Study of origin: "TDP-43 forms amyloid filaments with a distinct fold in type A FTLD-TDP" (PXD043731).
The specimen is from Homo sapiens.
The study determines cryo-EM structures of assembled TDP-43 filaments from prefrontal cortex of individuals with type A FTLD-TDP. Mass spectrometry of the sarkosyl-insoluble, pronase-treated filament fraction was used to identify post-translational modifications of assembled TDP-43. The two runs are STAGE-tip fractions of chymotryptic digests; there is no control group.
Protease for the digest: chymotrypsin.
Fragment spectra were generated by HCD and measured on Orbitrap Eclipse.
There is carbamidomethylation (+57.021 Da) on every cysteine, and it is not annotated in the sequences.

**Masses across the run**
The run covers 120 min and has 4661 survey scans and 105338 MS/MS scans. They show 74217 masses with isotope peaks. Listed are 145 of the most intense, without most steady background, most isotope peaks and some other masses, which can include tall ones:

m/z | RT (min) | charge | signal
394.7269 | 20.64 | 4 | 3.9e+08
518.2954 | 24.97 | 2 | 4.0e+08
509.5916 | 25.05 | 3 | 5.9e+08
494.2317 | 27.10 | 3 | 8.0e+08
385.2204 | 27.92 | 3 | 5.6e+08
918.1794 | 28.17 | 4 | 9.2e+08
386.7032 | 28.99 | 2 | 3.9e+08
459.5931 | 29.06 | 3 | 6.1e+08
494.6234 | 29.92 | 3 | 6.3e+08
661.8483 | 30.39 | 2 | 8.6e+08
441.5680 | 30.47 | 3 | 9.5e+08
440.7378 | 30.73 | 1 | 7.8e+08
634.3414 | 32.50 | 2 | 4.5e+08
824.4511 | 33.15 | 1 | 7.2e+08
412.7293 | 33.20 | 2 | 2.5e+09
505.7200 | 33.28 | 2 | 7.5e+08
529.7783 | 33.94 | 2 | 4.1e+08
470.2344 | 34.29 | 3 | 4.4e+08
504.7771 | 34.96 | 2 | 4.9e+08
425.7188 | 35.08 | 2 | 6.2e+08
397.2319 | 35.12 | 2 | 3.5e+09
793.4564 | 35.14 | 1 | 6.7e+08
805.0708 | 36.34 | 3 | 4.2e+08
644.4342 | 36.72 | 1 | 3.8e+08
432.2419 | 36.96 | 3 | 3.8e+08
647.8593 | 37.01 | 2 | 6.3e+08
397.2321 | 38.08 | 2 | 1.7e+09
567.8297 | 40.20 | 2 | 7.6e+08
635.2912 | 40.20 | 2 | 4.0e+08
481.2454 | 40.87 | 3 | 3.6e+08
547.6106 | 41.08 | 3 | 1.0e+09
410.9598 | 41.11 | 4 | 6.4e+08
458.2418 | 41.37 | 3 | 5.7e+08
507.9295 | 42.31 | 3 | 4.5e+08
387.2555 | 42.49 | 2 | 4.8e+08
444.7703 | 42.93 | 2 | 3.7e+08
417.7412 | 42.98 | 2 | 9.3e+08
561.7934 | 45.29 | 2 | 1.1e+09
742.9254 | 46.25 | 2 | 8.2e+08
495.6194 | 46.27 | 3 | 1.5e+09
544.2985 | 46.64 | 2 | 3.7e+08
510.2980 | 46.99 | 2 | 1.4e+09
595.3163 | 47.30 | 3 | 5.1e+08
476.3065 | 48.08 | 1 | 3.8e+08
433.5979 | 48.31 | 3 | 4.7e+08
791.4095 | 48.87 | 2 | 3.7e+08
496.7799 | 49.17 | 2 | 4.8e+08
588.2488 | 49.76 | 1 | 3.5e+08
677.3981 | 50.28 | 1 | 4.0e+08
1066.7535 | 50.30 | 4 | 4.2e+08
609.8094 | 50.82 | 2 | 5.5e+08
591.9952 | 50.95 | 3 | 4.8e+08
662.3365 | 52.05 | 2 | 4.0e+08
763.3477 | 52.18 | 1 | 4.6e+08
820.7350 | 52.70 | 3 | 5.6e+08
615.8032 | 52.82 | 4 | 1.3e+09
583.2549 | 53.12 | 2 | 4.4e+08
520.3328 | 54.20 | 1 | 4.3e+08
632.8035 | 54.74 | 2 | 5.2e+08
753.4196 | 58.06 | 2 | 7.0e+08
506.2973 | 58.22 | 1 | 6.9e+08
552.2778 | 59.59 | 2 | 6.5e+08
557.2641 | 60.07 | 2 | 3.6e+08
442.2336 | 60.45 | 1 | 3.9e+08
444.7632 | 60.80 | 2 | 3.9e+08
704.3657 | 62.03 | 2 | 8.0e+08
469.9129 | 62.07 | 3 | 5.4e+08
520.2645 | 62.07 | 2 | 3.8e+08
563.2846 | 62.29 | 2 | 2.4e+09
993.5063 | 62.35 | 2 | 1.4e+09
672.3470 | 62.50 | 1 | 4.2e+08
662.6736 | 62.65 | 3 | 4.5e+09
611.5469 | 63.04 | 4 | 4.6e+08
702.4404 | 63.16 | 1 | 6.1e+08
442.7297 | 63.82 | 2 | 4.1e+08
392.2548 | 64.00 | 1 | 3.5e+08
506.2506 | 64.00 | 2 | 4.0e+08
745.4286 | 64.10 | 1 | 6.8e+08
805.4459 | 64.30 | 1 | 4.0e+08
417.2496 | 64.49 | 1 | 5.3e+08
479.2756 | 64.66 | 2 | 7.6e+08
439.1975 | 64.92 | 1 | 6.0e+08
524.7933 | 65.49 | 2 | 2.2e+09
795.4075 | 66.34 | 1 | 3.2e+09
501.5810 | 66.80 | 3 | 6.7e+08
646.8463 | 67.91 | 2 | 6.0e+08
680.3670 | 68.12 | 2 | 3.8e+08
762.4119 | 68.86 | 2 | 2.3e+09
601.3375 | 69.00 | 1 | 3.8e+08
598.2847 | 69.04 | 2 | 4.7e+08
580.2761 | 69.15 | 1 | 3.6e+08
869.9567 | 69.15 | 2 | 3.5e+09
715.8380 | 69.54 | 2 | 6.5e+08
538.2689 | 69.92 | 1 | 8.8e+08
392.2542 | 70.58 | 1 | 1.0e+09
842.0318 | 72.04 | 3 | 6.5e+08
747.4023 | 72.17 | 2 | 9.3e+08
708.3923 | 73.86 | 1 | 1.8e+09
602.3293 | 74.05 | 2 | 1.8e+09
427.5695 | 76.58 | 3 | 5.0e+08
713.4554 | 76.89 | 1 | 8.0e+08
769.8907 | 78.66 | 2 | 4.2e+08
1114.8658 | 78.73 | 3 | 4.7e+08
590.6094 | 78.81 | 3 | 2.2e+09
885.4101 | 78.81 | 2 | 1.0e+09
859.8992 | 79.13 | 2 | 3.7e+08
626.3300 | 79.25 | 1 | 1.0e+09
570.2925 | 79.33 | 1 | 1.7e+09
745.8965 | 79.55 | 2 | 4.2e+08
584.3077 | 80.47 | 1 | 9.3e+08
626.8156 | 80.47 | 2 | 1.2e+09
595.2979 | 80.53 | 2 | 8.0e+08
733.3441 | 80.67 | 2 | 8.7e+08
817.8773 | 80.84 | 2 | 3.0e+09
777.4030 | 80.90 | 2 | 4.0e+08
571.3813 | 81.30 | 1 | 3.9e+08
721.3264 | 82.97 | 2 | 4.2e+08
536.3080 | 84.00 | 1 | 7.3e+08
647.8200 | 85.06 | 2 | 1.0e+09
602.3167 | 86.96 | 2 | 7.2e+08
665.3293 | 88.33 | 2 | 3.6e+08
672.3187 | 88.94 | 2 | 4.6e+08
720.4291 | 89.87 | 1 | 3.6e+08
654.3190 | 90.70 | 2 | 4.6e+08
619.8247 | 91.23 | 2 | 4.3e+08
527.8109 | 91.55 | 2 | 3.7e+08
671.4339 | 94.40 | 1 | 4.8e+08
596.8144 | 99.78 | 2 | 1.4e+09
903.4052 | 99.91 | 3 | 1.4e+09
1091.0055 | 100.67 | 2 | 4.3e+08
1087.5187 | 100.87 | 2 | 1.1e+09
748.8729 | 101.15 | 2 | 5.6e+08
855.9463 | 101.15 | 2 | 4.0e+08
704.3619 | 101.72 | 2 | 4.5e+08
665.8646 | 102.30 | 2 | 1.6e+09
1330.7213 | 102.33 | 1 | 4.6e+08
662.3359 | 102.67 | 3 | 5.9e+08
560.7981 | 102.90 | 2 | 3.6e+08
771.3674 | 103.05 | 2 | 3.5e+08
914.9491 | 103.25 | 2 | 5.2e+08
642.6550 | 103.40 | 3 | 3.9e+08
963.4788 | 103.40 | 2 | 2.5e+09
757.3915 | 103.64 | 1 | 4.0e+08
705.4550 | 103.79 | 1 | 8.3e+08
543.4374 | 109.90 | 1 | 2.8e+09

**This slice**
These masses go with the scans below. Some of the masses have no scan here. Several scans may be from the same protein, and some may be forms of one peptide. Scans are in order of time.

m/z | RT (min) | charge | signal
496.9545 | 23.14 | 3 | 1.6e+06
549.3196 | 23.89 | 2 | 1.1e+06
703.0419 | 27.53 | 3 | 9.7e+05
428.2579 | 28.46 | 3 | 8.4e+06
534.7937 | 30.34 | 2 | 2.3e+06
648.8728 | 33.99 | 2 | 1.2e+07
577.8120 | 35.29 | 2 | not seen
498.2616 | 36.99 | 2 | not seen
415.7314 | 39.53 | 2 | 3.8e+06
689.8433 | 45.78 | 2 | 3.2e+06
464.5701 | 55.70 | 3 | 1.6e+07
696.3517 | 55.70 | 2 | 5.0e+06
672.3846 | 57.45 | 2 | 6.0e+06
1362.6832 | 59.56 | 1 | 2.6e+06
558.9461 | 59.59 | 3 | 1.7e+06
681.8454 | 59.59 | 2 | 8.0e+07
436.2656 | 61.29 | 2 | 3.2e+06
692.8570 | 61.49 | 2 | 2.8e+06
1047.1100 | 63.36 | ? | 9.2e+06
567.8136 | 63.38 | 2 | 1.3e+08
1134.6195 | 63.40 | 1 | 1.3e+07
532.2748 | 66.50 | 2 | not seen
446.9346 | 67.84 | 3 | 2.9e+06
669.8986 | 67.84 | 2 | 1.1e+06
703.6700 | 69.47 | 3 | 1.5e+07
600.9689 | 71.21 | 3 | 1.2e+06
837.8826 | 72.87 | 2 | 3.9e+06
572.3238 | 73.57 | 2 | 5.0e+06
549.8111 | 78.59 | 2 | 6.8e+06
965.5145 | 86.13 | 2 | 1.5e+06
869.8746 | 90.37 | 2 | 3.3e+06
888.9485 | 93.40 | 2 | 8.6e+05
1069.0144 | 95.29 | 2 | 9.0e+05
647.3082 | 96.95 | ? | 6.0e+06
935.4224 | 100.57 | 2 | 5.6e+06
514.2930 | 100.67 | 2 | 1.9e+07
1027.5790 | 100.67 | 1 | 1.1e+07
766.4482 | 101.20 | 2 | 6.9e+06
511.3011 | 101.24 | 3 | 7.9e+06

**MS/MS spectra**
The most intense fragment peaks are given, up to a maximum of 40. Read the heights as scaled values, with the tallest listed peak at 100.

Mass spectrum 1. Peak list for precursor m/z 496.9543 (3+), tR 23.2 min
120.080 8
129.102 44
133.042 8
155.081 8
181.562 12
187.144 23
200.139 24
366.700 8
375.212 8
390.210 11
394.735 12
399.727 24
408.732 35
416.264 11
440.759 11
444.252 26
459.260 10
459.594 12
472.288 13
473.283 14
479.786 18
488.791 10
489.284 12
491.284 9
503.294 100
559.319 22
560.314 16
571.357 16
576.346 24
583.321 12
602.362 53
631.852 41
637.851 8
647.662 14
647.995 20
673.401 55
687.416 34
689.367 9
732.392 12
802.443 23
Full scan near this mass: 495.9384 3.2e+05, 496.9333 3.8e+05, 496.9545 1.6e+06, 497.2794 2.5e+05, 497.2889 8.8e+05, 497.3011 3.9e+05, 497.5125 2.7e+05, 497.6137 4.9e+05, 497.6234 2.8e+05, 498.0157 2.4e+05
Likeliest peptide: TLRTSKEAVSQRL (prob. 0.99)
Protein: AP-2 complex subunit alpha-2 (AP2A2, O94973)
Ions assigned: 187.14 a2, 399.73 b7-H2O^2, 408.73 b7^2, 416.26 y3, 444.25 b8^2, 472.29 b4, 473.28 internal RTSK, 491.28 p-NH3^3, 503.29 y4, 559.32 b5, 602.36 y5, 673.40 y6, 687.42 b6, 802.44 y7

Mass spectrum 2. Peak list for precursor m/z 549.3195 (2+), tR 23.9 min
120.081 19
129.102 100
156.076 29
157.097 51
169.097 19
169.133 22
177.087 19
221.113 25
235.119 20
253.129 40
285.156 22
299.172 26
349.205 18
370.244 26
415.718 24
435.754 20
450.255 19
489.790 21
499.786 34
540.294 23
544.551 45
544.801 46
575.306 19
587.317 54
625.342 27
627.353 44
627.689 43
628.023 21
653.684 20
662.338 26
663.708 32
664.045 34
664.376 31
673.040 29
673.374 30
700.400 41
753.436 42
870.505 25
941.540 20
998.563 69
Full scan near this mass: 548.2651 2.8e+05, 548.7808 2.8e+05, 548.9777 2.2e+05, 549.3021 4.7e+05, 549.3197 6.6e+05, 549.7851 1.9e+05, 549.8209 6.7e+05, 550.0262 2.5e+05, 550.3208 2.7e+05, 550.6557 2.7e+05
Likeliest peptide: VGAGIIHTKTT (prob. 0.99)
Protein: AP-2 complex subunit alpha-2 (AP2A2, O94973)
Ions assigned: 129.10 a2, 157.10 b2, 221.11 y2, 285.16 b4, 299.17 internal GAGI, 349.21 y3, 435.75 y8^2, 450.26 y4, 489.79 b10^2, 499.79 y10^2, 587.32 y5, 700.40 y6, 870.51 y8, 941.54 y9, 998.56 y10

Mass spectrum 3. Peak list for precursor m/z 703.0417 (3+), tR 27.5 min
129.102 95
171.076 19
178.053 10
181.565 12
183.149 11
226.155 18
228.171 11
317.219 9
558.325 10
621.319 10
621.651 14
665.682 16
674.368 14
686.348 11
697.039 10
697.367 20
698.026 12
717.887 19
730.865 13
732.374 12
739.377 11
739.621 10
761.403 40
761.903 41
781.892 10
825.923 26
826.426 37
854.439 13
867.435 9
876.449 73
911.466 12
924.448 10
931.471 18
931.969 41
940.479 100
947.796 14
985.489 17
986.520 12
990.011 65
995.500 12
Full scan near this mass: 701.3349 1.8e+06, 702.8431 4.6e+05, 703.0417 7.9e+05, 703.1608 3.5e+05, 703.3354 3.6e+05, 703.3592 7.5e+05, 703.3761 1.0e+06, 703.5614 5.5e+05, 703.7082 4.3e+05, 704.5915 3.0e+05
Likeliest peptide: KVQTESSTGSVGSNRVRTTL (prob. 0.90)
Protein: Protein pelota homolog (PELO, Q9BRX2)
Ions assigned: 228.17 b2, 674.37 y13^2, 697.04 p-H2O^3, 697.37 p-NH3^3, 717.89 y14^2, 761.40 y15^2, 761.90 y15^2 13C, 825.92 y16^2, 826.43 y16^2 13C, 867.44 y17-H2O^2, 876.45 y17^2, 931.47 y18-H2O^2, 931.97 y18-NH3^2, 940.48 y18^2, 990.01 y19^2

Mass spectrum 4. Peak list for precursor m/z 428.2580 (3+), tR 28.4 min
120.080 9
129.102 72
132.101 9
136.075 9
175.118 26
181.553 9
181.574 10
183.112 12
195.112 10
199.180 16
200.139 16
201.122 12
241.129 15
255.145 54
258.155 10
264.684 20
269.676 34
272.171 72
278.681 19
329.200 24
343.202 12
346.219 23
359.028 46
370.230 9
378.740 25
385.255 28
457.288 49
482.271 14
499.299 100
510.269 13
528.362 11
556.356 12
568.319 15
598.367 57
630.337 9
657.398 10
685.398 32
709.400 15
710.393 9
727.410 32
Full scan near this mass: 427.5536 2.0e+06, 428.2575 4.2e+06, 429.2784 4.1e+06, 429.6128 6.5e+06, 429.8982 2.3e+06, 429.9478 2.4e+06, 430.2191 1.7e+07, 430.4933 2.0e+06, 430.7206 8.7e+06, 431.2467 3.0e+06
Likeliest peptide: TRAKVEVNIPR (prob. 0.99)
Protein: Protein pelota homolog (PELO, Q9BRX2)
Ions assigned: 175.12 y1, 200.14 internal AK, 241.13 b2-NH3, 255.15 y2-NH3, 258.16 b2, 269.68 b5-H2O^2, 272.17 y2, 278.68 b5^2, 343.20 b6^2, 385.26 y3, 457.29 b4, 482.27 y4-NH3, 499.30 y4, 528.36 a5, 556.36 b5, 598.37 y5, 685.40 b6, 709.40 y6-H2O, 727.41 y6

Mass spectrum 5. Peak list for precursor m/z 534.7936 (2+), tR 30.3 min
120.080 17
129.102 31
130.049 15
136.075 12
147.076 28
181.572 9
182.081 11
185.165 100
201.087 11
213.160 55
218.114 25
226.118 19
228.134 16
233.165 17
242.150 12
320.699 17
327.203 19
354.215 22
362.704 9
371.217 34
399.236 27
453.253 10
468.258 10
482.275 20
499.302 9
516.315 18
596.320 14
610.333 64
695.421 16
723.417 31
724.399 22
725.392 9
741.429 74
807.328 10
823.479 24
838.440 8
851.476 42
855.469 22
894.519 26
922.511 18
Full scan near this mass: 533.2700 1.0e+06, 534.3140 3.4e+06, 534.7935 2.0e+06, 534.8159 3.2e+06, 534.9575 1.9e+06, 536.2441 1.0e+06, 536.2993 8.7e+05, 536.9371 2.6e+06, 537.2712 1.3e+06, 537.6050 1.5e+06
Likeliest peptide: RLEPNLQAQ (prob. 0.99)
Protein: AP-2 complex subunit alpha-2 (AP2A2, O94973)
Ions assigned: 130.05 y1-NH3, 147.08 y1, 201.09 y2-NH3, 218.11 y2, 399.24 b3, 610.33 b5, 695.42 a6, 723.42 b6, 823.48 a7, 851.48 b7, 894.52 a8, 922.51 b8

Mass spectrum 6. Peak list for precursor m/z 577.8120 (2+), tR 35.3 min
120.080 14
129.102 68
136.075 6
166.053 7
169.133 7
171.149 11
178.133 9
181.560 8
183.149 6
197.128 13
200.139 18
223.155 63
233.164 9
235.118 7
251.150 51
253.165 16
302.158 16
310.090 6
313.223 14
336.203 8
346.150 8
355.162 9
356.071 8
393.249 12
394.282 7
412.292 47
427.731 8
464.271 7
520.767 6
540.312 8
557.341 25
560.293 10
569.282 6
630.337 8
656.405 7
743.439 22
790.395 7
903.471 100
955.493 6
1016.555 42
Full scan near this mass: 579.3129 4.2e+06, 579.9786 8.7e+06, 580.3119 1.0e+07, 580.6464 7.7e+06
Likeliest peptide: HLCSVPTRAL isolated at M+1 (prob. 0.99)
Protein: AP-2 complex subunit alpha-2 (AP2A2, O94973)
Ions assigned: 169.13 internal VP-CO, 197.13 internal VP, 223.16 a2, 251.15 b2, 540.31 y5-NH3, 557.34 y5, 656.41 y6, 743.44 y7, 903.47 y8, 1016.56 y9

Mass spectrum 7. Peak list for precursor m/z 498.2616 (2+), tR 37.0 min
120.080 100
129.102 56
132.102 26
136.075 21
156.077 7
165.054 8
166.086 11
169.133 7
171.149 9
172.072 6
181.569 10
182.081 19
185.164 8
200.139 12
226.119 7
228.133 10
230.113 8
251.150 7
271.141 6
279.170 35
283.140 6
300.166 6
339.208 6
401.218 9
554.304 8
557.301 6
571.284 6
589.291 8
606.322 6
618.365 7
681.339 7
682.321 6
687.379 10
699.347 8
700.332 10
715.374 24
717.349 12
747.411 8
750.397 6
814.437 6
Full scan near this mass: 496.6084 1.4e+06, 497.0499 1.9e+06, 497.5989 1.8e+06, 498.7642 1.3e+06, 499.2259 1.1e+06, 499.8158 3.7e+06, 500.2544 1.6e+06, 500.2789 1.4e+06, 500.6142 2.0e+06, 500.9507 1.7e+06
Likeliest peptide: GNKTSTQFL (prob. 0.99)
Protein: AP-2 complex subunit alpha-2 (AP2A2, O94973)
Ions assigned: 120.08 F immonium, 132.10 y1, 172.07 b2, 230.11 internal TQ, 279.17 y2, 283.14 b3-NH3, 300.17 b3, 401.22 b4, 571.28 b6-H2O, 589.29 b6, 699.35 b7-H2O, 700.33 b7-NH3, 717.35 b7

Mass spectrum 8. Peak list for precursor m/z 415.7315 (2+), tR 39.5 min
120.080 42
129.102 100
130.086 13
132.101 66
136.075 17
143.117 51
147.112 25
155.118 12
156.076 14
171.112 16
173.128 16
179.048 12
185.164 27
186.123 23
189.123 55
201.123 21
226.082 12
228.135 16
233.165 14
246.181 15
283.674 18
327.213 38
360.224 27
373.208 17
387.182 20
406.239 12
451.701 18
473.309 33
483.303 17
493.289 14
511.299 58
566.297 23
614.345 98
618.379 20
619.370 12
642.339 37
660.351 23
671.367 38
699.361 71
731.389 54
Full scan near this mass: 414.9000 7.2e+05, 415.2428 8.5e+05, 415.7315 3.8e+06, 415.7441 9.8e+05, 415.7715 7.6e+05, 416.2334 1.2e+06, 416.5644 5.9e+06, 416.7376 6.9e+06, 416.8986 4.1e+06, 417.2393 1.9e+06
Likeliest peptide: VARPSMGL (prob. 0.99)
Protein: Monocarboxylate transporter 1 (SLC16A1, P53985)
Ions assigned: 132.10 y1, 143.12 a2, 171.11 b2, 189.12 y2, 327.21 b3, 483.30 a5, 493.29 b5-H2O, 511.30 b5, 614.35 a6, 642.34 b6, 660.35 y6, 671.37 a7, 699.36 b7, 731.39 y7

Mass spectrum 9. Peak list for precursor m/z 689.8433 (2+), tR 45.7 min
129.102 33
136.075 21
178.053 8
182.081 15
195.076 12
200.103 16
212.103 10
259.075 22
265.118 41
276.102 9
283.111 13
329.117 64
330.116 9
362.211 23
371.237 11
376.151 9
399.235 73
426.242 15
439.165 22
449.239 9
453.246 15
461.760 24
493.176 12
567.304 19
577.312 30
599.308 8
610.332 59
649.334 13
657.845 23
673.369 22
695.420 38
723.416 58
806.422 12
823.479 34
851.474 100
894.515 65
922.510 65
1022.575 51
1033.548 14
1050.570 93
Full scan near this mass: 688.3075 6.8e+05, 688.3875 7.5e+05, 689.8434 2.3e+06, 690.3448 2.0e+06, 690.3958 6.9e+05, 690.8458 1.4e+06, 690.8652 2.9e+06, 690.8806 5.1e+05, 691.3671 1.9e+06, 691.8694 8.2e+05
Against scan 5, this peptide measures about 310.10 Da heavier. The peaks in common include scan 5's b3, b5, b6, b7 and b8.
Likeliest peptide: RLEPNLQAQM[Oxidation]Y (prob. 0.99)
Protein: AP-2 complex subunit alpha-2 (AP2A2, O94973)
Ions assigned: 136.08 Y immonium, 182.08 y1, 200.10 internal QA, 212.10 internal PN, 265.12 y2-CH4SO, 276.10 internal QM[Oxidation], 329.12 y2, 362.21 b6^2, 371.24 a3, 399.24 b3, 426.24 b7^2, 439.17 y3-H2O, 453.25 b8-NH3^2, 461.76 b8^2, 599.31 b10^2, 610.33 b5, 657.85 p-CH4SO^2, 695.42 a6, 723.42 b6, 823.48 a7, 851.47 b7, 894.52 a8, 922.51 b8, 1022.58 a9, 1033.55 b9-NH3, 1050.57 b9

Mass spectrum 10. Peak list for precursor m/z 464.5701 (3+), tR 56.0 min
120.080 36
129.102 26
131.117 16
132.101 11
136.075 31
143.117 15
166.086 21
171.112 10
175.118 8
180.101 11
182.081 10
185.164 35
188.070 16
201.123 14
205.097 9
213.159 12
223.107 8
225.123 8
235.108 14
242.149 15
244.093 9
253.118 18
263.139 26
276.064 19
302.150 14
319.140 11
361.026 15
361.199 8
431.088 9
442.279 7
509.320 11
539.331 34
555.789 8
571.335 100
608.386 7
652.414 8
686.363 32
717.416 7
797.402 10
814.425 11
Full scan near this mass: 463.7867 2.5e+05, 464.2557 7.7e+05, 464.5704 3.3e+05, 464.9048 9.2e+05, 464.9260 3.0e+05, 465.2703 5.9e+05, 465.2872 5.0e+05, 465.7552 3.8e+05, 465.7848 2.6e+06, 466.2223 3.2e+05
Likeliest peptide: VIDFNKENIHY (prob. 0.90)
Protein: Contactin-1 (CNTN1, Q12860)
Ions assigned: 120.08 F immonium, 136.08 Y immonium, 182.08 y1, 185.16 a2, 213.16 b2, 319.14 y2

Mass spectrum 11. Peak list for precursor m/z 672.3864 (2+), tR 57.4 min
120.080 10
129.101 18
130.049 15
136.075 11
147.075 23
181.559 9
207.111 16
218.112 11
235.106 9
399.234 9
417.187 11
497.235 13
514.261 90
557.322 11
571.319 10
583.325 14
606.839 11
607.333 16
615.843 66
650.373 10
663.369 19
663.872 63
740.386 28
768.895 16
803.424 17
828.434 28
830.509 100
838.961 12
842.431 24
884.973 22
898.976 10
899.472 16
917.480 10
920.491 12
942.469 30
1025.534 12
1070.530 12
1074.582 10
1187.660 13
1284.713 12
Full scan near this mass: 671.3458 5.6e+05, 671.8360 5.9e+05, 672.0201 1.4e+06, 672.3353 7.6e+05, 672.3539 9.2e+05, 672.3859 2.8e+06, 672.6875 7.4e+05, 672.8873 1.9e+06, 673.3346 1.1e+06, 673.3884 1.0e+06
Likeliest peptide: RIEDIRATSVAL (prob. 0.99)
Protein: Contactin-1 (CNTN1, Q12860)
Ions assigned: 399.23 b3, 497.24 b4-NH3, 514.26 b4, 571.32 b10^2, 606.84 b11^2, 663.87 p-NH3^2, 830.51 y8, 1025.53 b9-NH3, 1074.58 y10, 1187.66 y11

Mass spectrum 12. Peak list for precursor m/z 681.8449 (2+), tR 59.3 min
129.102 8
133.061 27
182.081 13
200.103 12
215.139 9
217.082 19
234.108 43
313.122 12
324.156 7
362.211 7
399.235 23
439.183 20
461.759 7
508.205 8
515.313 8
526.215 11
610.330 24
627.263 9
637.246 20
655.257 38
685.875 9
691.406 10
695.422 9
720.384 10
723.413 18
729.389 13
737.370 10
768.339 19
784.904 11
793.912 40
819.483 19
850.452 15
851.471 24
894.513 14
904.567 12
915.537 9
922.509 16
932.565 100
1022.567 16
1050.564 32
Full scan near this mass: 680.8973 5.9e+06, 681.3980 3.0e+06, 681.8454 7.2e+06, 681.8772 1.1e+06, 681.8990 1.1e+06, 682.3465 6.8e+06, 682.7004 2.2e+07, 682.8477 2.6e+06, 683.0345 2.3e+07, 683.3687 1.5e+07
Against scan 9, the neutral mass is about 16.00 Da lighter. The peaks in common include that scan's b5, b6, b6^2, b7, b8, b8^2, b9 and y1. Moved by the same mass: that scan's y2 to 313.12.
Likeliest peptide: RLEPNLQAQMY (prob. 0.99)
Protein: AP-2 complex subunit alpha-2 (AP2A2, O94973)
Ions assigned: 182.08 y1, 313.12 y2, 362.21 b6^2, 399.24 b3, 461.76 b8^2, 610.33 b5, 695.42 a6, 723.41 b6, 851.47 b7, 894.51 a8, 922.51 b8, 1022.57 a9, 1050.56 b9

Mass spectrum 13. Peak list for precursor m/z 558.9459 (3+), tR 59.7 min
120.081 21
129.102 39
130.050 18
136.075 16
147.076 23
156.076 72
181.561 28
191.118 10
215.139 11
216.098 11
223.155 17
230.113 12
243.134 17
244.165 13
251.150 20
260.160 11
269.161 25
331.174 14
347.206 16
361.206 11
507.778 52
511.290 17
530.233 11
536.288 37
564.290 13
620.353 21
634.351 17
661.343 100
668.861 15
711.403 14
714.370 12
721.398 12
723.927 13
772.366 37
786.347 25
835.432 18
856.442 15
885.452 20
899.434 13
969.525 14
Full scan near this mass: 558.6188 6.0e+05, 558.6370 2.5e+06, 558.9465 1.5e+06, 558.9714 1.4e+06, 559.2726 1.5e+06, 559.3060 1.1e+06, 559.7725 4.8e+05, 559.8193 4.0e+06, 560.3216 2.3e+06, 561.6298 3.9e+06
Likeliest peptide: GAYHTIELEPNRQF (prob. 0.90)
Protein: Protein pelota homolog (PELO, Q9BRX2)
Ions assigned: 120.08 F immonium, 136.08 Y immonium, 331.17 y5^2, 530.23 b5, 564.29 y4, 661.34 y5, 772.37 b7, 885.45 b8

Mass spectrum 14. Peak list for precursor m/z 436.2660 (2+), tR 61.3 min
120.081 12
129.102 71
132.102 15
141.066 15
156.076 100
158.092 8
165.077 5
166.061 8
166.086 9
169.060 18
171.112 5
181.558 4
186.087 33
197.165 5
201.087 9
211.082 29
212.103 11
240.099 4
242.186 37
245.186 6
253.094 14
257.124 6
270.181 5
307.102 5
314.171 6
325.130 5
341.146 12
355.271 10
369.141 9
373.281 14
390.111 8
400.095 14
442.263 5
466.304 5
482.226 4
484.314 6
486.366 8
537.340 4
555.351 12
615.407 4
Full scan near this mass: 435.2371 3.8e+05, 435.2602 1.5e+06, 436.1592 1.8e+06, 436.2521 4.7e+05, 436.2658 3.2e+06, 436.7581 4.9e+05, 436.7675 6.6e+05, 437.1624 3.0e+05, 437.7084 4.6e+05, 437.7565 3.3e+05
Likeliest peptide: ANAELKIL (prob. 0.98)
Protein: Contactin-1 (CNTN1, Q12860)
Ions assigned: 132.10 y1, 158.09 a2, 169.06 b2-NH3, 186.09 b2, 240.10 b3-NH3, 245.19 y2, 257.12 b3, 314.17 internal AEL, 355.27 y3-H2O, 369.14 b4-NH3, 373.28 y3, 442.26 internal AELK, 482.23 b5-NH3, 484.31 internal ELKI, 486.37 y4, 615.41 y5

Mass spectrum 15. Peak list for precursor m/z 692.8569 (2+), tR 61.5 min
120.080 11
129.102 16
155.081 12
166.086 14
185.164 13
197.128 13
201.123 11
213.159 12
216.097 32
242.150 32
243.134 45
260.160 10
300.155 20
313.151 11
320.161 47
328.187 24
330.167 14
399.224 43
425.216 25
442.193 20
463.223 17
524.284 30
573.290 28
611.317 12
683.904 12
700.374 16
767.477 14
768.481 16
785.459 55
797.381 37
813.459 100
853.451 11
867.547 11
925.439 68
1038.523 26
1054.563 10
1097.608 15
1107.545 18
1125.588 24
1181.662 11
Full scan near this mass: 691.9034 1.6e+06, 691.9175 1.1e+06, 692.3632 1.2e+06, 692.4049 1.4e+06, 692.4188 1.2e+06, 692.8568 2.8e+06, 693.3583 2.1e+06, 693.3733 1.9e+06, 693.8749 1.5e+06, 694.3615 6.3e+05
Likeliest peptide: SSLHVSGEQLSQL (prob. 0.99)
Protein: Protein pelota homolog (PELO, Q9BRX2)
Ions assigned: 242.15 y2-H2O, 243.13 y2-NH3, 260.16 y2, 330.17 y3-NH3, 425.22 b4, 463.22 b9^2, 524.28 b5, 611.32 b6, 797.38 b8, 925.44 b9, 1038.52 b10, 1107.55 b11-H2O
Looks chimeric with: SRLQASGLPGSAEL/2 at m/z 693.37, with 573.29 y6, 700.37 b7, 813.46 b8, 1054.56 b11

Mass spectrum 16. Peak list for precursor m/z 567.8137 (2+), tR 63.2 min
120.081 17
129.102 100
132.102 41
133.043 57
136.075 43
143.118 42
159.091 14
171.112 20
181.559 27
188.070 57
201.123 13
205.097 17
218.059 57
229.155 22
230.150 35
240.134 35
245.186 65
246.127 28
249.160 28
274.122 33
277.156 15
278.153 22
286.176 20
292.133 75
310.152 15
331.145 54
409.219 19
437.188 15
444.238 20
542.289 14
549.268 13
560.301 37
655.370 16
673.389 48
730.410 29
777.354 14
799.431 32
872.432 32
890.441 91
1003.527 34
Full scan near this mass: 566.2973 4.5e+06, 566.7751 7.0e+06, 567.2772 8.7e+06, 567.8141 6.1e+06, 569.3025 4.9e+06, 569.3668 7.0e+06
Likeliest peptide: TKTTQIGCLL (prob. 0.99)
Protein: AP-2 complex subunit alpha-2 (AP2A2, O94973)
Ions assigned: 132.10 y1, 133.04 C(cam) immonium, 230.15 b2, 245.19 y2, 331.15 internal IGC, 542.29 b5-H2O, 560.30 b5, 673.39 b6, 730.41 b7, 872.43 b8-H2O, 890.44 b8, 1003.53 b9

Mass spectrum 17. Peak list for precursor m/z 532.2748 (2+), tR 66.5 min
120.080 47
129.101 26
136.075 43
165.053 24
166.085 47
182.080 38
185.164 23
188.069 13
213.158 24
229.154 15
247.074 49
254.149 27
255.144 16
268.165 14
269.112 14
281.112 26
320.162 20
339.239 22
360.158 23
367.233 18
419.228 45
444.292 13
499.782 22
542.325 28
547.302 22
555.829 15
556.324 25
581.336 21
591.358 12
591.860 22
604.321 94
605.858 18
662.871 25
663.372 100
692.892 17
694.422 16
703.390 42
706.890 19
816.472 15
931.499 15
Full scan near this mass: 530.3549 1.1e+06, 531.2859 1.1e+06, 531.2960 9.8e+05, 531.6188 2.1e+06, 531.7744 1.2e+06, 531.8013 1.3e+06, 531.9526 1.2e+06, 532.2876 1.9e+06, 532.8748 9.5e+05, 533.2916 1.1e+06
Likeliest peptide: MDLVGPQRF isolated at M+1 (prob. 0.99)
Protein: Monocarboxylate transporter 1 (SLC16A1, P53985)
Ions assigned: 120.08 F immonium, 166.09 y1, 247.07 b2, 254.15 internal VGP, 360.16 b3, 367.23 internal LVGP, 547.30 y4, 604.32 y5, 703.39 y6, 816.47 y7, 931.50 y8

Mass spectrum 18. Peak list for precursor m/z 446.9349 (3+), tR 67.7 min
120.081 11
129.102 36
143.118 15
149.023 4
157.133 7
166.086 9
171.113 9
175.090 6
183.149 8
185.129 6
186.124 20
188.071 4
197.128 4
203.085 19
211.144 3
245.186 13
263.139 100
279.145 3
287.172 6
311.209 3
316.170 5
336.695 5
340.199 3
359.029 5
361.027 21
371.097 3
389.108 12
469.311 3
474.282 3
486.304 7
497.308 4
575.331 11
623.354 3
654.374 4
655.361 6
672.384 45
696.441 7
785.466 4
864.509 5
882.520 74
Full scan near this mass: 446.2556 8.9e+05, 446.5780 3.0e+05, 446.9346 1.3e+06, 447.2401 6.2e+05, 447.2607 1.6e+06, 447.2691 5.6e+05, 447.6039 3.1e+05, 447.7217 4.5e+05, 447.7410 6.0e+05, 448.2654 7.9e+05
Likeliest peptide: VATGKPIPTIRW (prob. 0.99)
Protein: Contactin-1 (CNTN1, Q12860)
Ions assigned: 143.12 a2, 171.11 b2, 287.17 internal TGK, 336.70 y5^2, 474.28 y3, 575.33 y4, 654.37 y5-H2O, 655.36 y5-NH3, 672.38 y5, 785.47 y6, 864.51 y7-H2O, 882.52 y7

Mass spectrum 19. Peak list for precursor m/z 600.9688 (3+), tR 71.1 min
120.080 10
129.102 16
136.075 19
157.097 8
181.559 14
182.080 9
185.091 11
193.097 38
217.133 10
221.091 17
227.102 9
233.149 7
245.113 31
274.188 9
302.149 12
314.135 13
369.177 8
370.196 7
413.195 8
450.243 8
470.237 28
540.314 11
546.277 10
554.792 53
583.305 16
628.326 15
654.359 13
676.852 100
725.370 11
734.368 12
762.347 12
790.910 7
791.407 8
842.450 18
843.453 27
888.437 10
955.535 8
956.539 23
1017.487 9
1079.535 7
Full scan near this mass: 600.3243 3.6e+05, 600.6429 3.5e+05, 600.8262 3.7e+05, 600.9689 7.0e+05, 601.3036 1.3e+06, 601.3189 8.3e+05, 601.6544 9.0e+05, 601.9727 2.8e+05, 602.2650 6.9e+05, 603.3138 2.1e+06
Likeliest peptide: GYLDPFPPEERPEVR (prob. 0.90)
Protein: Contactin-1 (CNTN1, Q12860)
Ions assigned: 120.08 F immonium, 136.08 Y immonium, 193.10 a2, 221.09 b2, 227.10 internal PE, 274.19 y2, 546.28 y9-NH3^2, 554.79 y9^2, 628.33 y10^2, 676.85 y11^2, 734.37 y12^2, 790.91 y13^2, 791.41 y13^2 13C

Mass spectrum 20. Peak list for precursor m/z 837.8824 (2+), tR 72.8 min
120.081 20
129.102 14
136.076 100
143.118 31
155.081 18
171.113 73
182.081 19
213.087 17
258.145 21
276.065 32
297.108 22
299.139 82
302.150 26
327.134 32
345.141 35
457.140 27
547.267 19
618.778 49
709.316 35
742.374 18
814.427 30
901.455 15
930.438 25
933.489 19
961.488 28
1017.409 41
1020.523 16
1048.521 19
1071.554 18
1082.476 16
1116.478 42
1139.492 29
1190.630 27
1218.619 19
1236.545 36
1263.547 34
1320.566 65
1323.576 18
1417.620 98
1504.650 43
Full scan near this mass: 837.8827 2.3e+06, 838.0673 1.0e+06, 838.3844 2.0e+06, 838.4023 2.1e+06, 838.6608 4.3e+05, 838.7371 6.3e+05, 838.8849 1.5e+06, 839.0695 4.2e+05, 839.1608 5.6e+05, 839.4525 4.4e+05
Likeliest peptide: VASPGFVREQFCDY (prob. 0.99)
Protein: Protein pelota homolog (PELO, Q9BRX2)
Ions assigned: 120.08 F immonium, 136.08 Y immonium, 143.12 a2, 155.08 internal PG, 171.11 b2, 182.08 y1, 258.15 b3, 276.07 internal CD, 297.11 y2, 302.15 internal PGF, 457.14 y3, 709.32 y11^2, 1017.41 y7, 1071.55 b10, 1116.48 y8, 1190.63 a11, 1218.62 b11, 1263.55 y9, 1320.57 y10, 1417.62 y11, 1504.65 y12

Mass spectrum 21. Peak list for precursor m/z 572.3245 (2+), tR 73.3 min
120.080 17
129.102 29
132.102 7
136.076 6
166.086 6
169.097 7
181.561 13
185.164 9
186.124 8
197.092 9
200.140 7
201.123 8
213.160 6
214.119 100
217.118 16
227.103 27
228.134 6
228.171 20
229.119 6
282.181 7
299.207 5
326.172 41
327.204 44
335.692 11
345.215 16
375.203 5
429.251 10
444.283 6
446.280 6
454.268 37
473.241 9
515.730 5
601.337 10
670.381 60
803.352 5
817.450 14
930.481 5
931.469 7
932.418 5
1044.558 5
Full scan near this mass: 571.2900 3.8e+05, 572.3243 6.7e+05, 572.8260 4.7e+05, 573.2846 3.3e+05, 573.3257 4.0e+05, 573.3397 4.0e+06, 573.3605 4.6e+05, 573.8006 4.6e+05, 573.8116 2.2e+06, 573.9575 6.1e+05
Likeliest peptide: VNLFPEVKPT (prob. 0.99)
Protein: AP-2 complex subunit alpha-2 (AP2A2, O94973)
Ions assigned: 120.08 F immonium, 186.12 a2, 197.09 b2-NH3, 200.14 internal NL-CO, 201.12 internal EV-CO, 214.12 b2, 217.12 y2, 227.10 internal PE, 228.13 internal NL, 228.17 internal VK, 229.12 internal EV, 299.21 a3, 326.17 internal PEV, 327.20 b3, 335.69 y6^2, 345.22 y3, 375.20 internal NLF, 444.28 y4, 454.27 internal PEVK, 473.24 internal FPEV, 670.38 y6, 817.45 y7

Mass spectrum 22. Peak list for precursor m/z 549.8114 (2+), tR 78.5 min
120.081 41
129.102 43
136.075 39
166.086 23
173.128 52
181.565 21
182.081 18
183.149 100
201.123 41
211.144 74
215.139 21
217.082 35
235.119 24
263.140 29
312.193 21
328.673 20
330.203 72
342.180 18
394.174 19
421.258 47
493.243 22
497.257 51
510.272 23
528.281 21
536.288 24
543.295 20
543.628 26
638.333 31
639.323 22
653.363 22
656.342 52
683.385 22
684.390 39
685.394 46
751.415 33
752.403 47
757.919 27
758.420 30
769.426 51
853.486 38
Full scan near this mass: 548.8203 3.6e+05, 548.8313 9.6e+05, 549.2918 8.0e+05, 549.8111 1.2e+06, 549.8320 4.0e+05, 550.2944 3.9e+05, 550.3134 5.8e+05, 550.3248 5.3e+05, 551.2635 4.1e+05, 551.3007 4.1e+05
Likeliest peptide: QNVSVQLPIT (prob. 0.90)
Protein: AP-2 complex subunit alpha-2 (AP2A2, O94973)
Ions assigned: 215.14 y2-H2O, 312.19 y3-H2O, 330.20 y3, 342.18 b3, 510.27 b5-H2O, 528.28 b5, 638.33 b6-H2O, 656.34 b6, 751.42 b7-H2O, 752.40 b7-NH3, 769.43 b7

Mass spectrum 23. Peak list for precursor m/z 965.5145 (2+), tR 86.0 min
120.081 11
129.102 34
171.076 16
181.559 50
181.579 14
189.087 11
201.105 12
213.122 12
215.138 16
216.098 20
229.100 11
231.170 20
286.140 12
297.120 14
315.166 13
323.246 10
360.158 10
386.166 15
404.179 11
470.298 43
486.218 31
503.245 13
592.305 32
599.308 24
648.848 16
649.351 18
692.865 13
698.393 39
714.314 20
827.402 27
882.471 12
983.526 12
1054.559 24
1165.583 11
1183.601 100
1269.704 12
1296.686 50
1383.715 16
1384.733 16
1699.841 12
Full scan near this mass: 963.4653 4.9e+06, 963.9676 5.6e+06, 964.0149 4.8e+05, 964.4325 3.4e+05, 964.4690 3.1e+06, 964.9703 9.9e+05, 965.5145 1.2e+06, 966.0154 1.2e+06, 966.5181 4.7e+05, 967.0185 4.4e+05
Likeliest peptide: KVLEPMPSTAEISTSGAVL (prob. 0.99)
Protein: Contactin-1 (CNTN1, Q12860)
Ions assigned: 171.08 internal ST-H2O, 189.09 internal ST, 201.11 internal PM-CO, 216.10 internal SGA, 229.10 internal PM, 231.17 y2, 286.14 internal PST, 315.17 internal SGAV, 323.25 b3-H2O, 470.30 b4, 486.22 internal PSTAE, 592.31 b11^2, 648.85 b12^2, 649.35 b12^2 13C, 698.39 b6, 882.47 b8, 983.53 b9, 1054.56 b10, 1165.58 b11-H2O, 1183.60 b11, 1296.69 b12, 1383.72 b13, 1699.84 b17

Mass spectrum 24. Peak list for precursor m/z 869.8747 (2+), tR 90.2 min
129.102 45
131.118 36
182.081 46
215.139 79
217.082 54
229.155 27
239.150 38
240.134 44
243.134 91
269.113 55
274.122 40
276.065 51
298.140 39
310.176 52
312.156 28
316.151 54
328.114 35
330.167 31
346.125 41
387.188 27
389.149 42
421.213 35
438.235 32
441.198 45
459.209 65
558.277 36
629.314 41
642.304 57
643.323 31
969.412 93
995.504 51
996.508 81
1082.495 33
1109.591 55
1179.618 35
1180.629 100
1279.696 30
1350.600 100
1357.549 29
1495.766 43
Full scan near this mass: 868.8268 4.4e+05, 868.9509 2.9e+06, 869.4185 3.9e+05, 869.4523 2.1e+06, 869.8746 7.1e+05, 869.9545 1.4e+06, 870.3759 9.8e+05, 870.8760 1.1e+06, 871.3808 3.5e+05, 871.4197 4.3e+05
Likeliest peptide: LCDPPYHFPDDLSY (prob. 0.90)
Protein: Contactin-1 (CNTN1, Q12860)
Ions assigned: 182.08 y1, 269.11 y2, 274.12 b2, 389.15 b3, 1350.60 y11, 1357.55 b11
Looks chimeric with: LESEVAISEELVQKY/2 at m/z 868.95, with 243.13 b2, 310.18 y2, 330.17 b3, 438.24 y3, 459.21 b4, 558.28 b5, 629.31 b6, 995.50 y8, 1179.62 y10

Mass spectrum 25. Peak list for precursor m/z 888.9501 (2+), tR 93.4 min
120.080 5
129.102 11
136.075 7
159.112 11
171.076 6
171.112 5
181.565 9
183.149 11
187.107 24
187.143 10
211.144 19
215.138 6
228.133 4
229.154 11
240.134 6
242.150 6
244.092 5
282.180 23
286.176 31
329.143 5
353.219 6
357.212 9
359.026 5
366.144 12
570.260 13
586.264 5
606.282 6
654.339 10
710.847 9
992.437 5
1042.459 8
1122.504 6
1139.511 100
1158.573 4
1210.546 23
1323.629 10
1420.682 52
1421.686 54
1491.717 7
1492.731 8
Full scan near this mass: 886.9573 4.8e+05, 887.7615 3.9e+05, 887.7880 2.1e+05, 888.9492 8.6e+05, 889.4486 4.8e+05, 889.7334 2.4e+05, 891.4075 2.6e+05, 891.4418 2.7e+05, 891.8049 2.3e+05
Likeliest peptide: SVVAPLAPGSEDNFARF (prob. 0.99)
Protein: AP-2 complex subunit alpha-2 (AP2A2, O94973)
Ions assigned: 120.08 F immonium, 159.11 a2, 171.11 internal VA, 183.15 internal PL-CO, 187.11 b2, 211.14 internal PL, 282.18 internal APL, 286.18 b3, 353.22 internal APLA, 357.21 b4, 570.26 y10^2, 654.34 y5, 710.85 y13^2, 1042.46 y9, 1139.51 y10, 1210.55 y11, 1323.63 y12, 1420.68 y13, 1421.69 y13 13C, 1491.72 y14, 1492.73 y14 13C

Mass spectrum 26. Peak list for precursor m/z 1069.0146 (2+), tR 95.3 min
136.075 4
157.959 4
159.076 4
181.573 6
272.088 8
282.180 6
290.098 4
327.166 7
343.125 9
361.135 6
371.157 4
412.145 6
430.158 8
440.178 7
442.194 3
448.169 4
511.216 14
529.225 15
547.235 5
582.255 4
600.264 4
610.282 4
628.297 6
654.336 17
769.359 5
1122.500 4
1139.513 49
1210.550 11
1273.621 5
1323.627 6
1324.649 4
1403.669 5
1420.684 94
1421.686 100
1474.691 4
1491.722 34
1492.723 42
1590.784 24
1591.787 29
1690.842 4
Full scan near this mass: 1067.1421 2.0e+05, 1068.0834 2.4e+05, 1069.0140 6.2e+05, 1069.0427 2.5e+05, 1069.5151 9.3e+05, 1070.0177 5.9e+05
Against scan 25, the neutral mass is about 360.13 Da heavier. Shared peaks include scan 25's y5, y10, y11, y12, y13 and y14. Moved by the same mass: scan 25's b2 to 547.24 (b6 here).
Likeliest peptide: SDSASVVAPLAPGSEDNFARF (prob. 0.99)
Protein: AP-2 complex subunit alpha-2 (AP2A2, O94973)
Ions assigned: 159.08 internal SA, 272.09 b3-H2O, 282.18 internal APL, 290.10 b3, 343.13 b4-H2O, 361.14 b4, 371.16 internal PGSE, 430.16 b5-H2O, 448.17 b5, 529.23 b6-H2O, 547.24 b6, 628.30 b7-H2O, 654.34 y5, 769.36 y6, 1139.51 y10, 1210.55 y11, 1323.63 y12, 1403.67 y13-NH3, 1420.68 y13, 1421.69 y13 13C, 1474.69 y14-NH3, 1491.72 y14, 1492.72 y14 13C, 1590.78 y15, 1591.79 y15 13C

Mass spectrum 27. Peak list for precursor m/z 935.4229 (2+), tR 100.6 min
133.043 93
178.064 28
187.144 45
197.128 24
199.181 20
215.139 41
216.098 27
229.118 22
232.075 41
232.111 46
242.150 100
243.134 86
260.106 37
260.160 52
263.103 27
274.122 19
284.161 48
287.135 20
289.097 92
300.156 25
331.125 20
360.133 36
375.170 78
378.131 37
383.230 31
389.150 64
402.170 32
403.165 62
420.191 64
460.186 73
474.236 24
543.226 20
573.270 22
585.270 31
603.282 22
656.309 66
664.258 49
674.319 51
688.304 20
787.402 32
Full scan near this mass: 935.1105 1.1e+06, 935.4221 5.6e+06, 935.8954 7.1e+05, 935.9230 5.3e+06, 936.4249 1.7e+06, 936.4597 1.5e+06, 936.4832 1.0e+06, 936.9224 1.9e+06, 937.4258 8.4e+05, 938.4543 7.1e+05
Likeliest peptide: TLCVEAIDFDSQACQL (prob. 0.99)
Protein: Protein pelota homolog (PELO, Q9BRX2)
Ions assigned: 133.04 C(cam) immonium, 187.14 a2, 197.13 b2-H2O, 215.14 b2, 216.10 internal SQ, 229.12 internal VE, 232.08 internal AC, 232.11 internal CV-CO, 242.15 y2-H2O, 243.13 y2-NH3, 260.11 internal CV, 260.16 y2, 263.10 internal DF, 274.12 internal LC, 287.14 internal SQA, 289.10 internal CQ, 300.16 internal VEA, 331.13 internal DSQ, 360.13 internal QAC, 375.17 b3, 378.13 internal DFD, 389.15 internal CVE, 403.17 y3-NH3, 420.19 y3, 460.19 internal CVEA, 474.24 b4, 585.27 b5-H2O, 603.28 b5, 656.31 b6-H2O, 674.32 b6, 688.30 y6-H2O, 787.40 b7

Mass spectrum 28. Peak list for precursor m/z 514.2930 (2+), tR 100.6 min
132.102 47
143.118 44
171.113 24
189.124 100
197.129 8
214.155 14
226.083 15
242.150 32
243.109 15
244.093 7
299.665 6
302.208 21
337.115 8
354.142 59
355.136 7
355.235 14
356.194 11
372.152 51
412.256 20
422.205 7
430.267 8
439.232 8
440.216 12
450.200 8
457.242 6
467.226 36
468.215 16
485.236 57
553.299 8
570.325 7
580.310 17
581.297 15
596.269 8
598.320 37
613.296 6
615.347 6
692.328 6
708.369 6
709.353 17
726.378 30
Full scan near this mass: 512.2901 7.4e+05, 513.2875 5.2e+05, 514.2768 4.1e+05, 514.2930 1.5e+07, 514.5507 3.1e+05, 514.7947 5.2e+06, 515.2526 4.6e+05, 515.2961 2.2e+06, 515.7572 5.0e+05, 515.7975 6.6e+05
Likeliest peptide: ENQLLQIGL (prob. 0.99)
Protein: AP-2 complex subunit alpha-2 (AP2A2, O94973)
Ions assigned: 132.10 y1, 171.11 y2-H2O, 189.12 y2, 214.16 internal QL-CO, 226.08 b2-H2O, 242.15 internal QL, 243.11 internal NQ, 244.09 b2, 302.21 y3, 354.14 b3-H2O, 355.24 internal QLL, 356.19 internal NQL, 372.15 b3, 412.26 y4-H2O, 430.27 y4, 457.24 a4, 467.23 b4-H2O, 485.24 b4, 570.33 a5, 580.31 b5-H2O, 581.30 b5-NH3, 598.32 b5, 708.37 b6-H2O, 709.35 b6-NH3, 726.38 b6

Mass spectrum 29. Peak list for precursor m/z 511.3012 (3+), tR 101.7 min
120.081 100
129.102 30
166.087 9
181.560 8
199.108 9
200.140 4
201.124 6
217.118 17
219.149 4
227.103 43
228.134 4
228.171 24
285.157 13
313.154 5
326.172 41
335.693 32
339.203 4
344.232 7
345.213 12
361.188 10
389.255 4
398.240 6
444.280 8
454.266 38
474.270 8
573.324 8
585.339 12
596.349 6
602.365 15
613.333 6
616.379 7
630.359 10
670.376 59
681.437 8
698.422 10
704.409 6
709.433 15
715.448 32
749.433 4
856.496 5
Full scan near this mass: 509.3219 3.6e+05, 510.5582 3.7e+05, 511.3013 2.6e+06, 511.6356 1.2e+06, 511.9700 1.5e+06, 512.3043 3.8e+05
Relative to scan 21, this peptide measures about 388.25 Da heavier. Recurring here: that scan's y2, y3, y4, y6 and y6^2. Shifted by that mass: that scan's b2 to 602.37 (b5 here), b3 to 715.45 (b6 here).
Likeliest peptide: IKFVNLFPEVKPT (prob. 0.99)
Protein: AP-2 complex subunit alpha-2 (AP2A2, O94973)
Ions assigned: 120.08 F immonium, 199.11 y2-H2O, 200.14 internal NL-CO, 217.12 y2, 227.10 internal PE, 228.13 internal NL, 228.17 internal VK, 326.17 internal PEV, 335.69 y6^2, 345.21 y3, 361.19 internal FVN, 389.26 b3, 444.28 y4, 454.27 internal PEVK, 474.27 internal FVNL, 573.32 y5, 585.34 b5-NH3, 602.37 b5, 670.38 y6, 698.42 b6-NH3, 715.45 b6

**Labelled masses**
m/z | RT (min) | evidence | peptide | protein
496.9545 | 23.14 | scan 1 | TLRTSKEAVSQRL | AP2A2
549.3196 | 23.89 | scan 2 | VGAGIIHTKTT | AP2A2
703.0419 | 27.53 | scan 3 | KVQTESSTGSVGSNRVRTTL | PELO
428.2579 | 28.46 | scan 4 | TRAKVEVNIPR | PELO
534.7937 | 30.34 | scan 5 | RLEPNLQAQ | AP2A2
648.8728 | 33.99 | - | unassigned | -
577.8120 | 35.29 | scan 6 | HLCSVPTRAL isolated at M+1 | AP2A2
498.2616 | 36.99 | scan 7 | GNKTSTQFL | AP2A2
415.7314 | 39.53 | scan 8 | VARPSMGL | SLC16A1
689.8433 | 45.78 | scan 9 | RLEPNLQAQM[Oxidation]Y | AP2A2
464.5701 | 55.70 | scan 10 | VIDFNKENIHY | CNTN1
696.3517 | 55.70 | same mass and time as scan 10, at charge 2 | VIDFNKENIHY | CNTN1
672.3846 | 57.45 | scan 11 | RIEDIRATSVAL | CNTN1
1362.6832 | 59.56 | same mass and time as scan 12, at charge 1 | RLEPNLQAQMY | AP2A2
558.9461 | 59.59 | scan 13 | GAYHTIELEPNRQF | PELO
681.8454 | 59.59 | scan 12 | RLEPNLQAQMY | AP2A2
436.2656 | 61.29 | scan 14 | ANAELKIL | CNTN1
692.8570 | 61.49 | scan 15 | SSLHVSGEQLSQL | PELO
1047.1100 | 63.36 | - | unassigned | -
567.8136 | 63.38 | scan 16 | TKTTQIGCLL | AP2A2
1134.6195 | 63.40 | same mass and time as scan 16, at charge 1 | TKTTQIGCLL | AP2A2
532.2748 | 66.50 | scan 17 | MDLVGPQRF isolated at M+1 | SLC16A1
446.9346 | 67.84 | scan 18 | VATGKPIPTIRW | CNTN1
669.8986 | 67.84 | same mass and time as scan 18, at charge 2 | VATGKPIPTIRW | CNTN1
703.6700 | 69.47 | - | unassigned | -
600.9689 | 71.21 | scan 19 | GYLDPFPPEERPEVR | CNTN1
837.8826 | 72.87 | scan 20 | VASPGFVREQFCDY | PELO
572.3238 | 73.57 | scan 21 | VNLFPEVKPT | AP2A2
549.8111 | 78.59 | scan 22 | QNVSVQLPIT | AP2A2
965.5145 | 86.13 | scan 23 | KVLEPMPSTAEISTSGAVL | CNTN1
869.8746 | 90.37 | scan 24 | LCDPPYHFPDDLSY | CNTN1
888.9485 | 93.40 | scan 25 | SVVAPLAPGSEDNFARF | AP2A2
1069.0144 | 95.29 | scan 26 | SDSASVVAPLAPGSEDNFARF | AP2A2
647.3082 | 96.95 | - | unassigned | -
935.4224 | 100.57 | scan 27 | TLCVEAIDFDSQACQL | PELO
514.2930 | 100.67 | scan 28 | ENQLLQIGL | AP2A2
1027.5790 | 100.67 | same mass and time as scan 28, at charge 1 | ENQLLQIGL | AP2A2
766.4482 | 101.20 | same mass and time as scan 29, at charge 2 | IKFVNLFPEVKPT | AP2A2
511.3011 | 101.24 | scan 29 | IKFVNLFPEVKPT | AP2A2

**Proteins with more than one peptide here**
- Scans 1, 2, 5, 6, 7, 9, 12, 16, 21, 22, 25, 26, 28 and 29: 13 peptides of AP-2 complex subunit alpha-2 (AP2A2, O94973). These scans cover residues 530-539, 545-557, 689-709, 719-727, 743-751, 813-822, 889-916 and 919-931 of its 939 residues.
- Scans 3, 4, 13, 15, 20 and 27: 6 peptides of Protein pelota homolog (PELO, Q9BRX2). These scans cover residues 46-81, 97-110, 159-169, 207-220 and 347-359 of its 385 residues.
- Scans 8 and 17: 2 peptides of Monocarboxylate transporter 1 (SLC16A1, P53985). These scans cover residues 311-318 and 379-387 of its 500 residues.
- Scans 10, 11, 14, 18, 19, 23 and 24: 7 peptides of Contactin-1 (CNTN1, Q12860). These scans cover residues 133-147, 157-170, 277-295, 353-364, 402-409, 546-556 and 611-622 of its 1018 residues.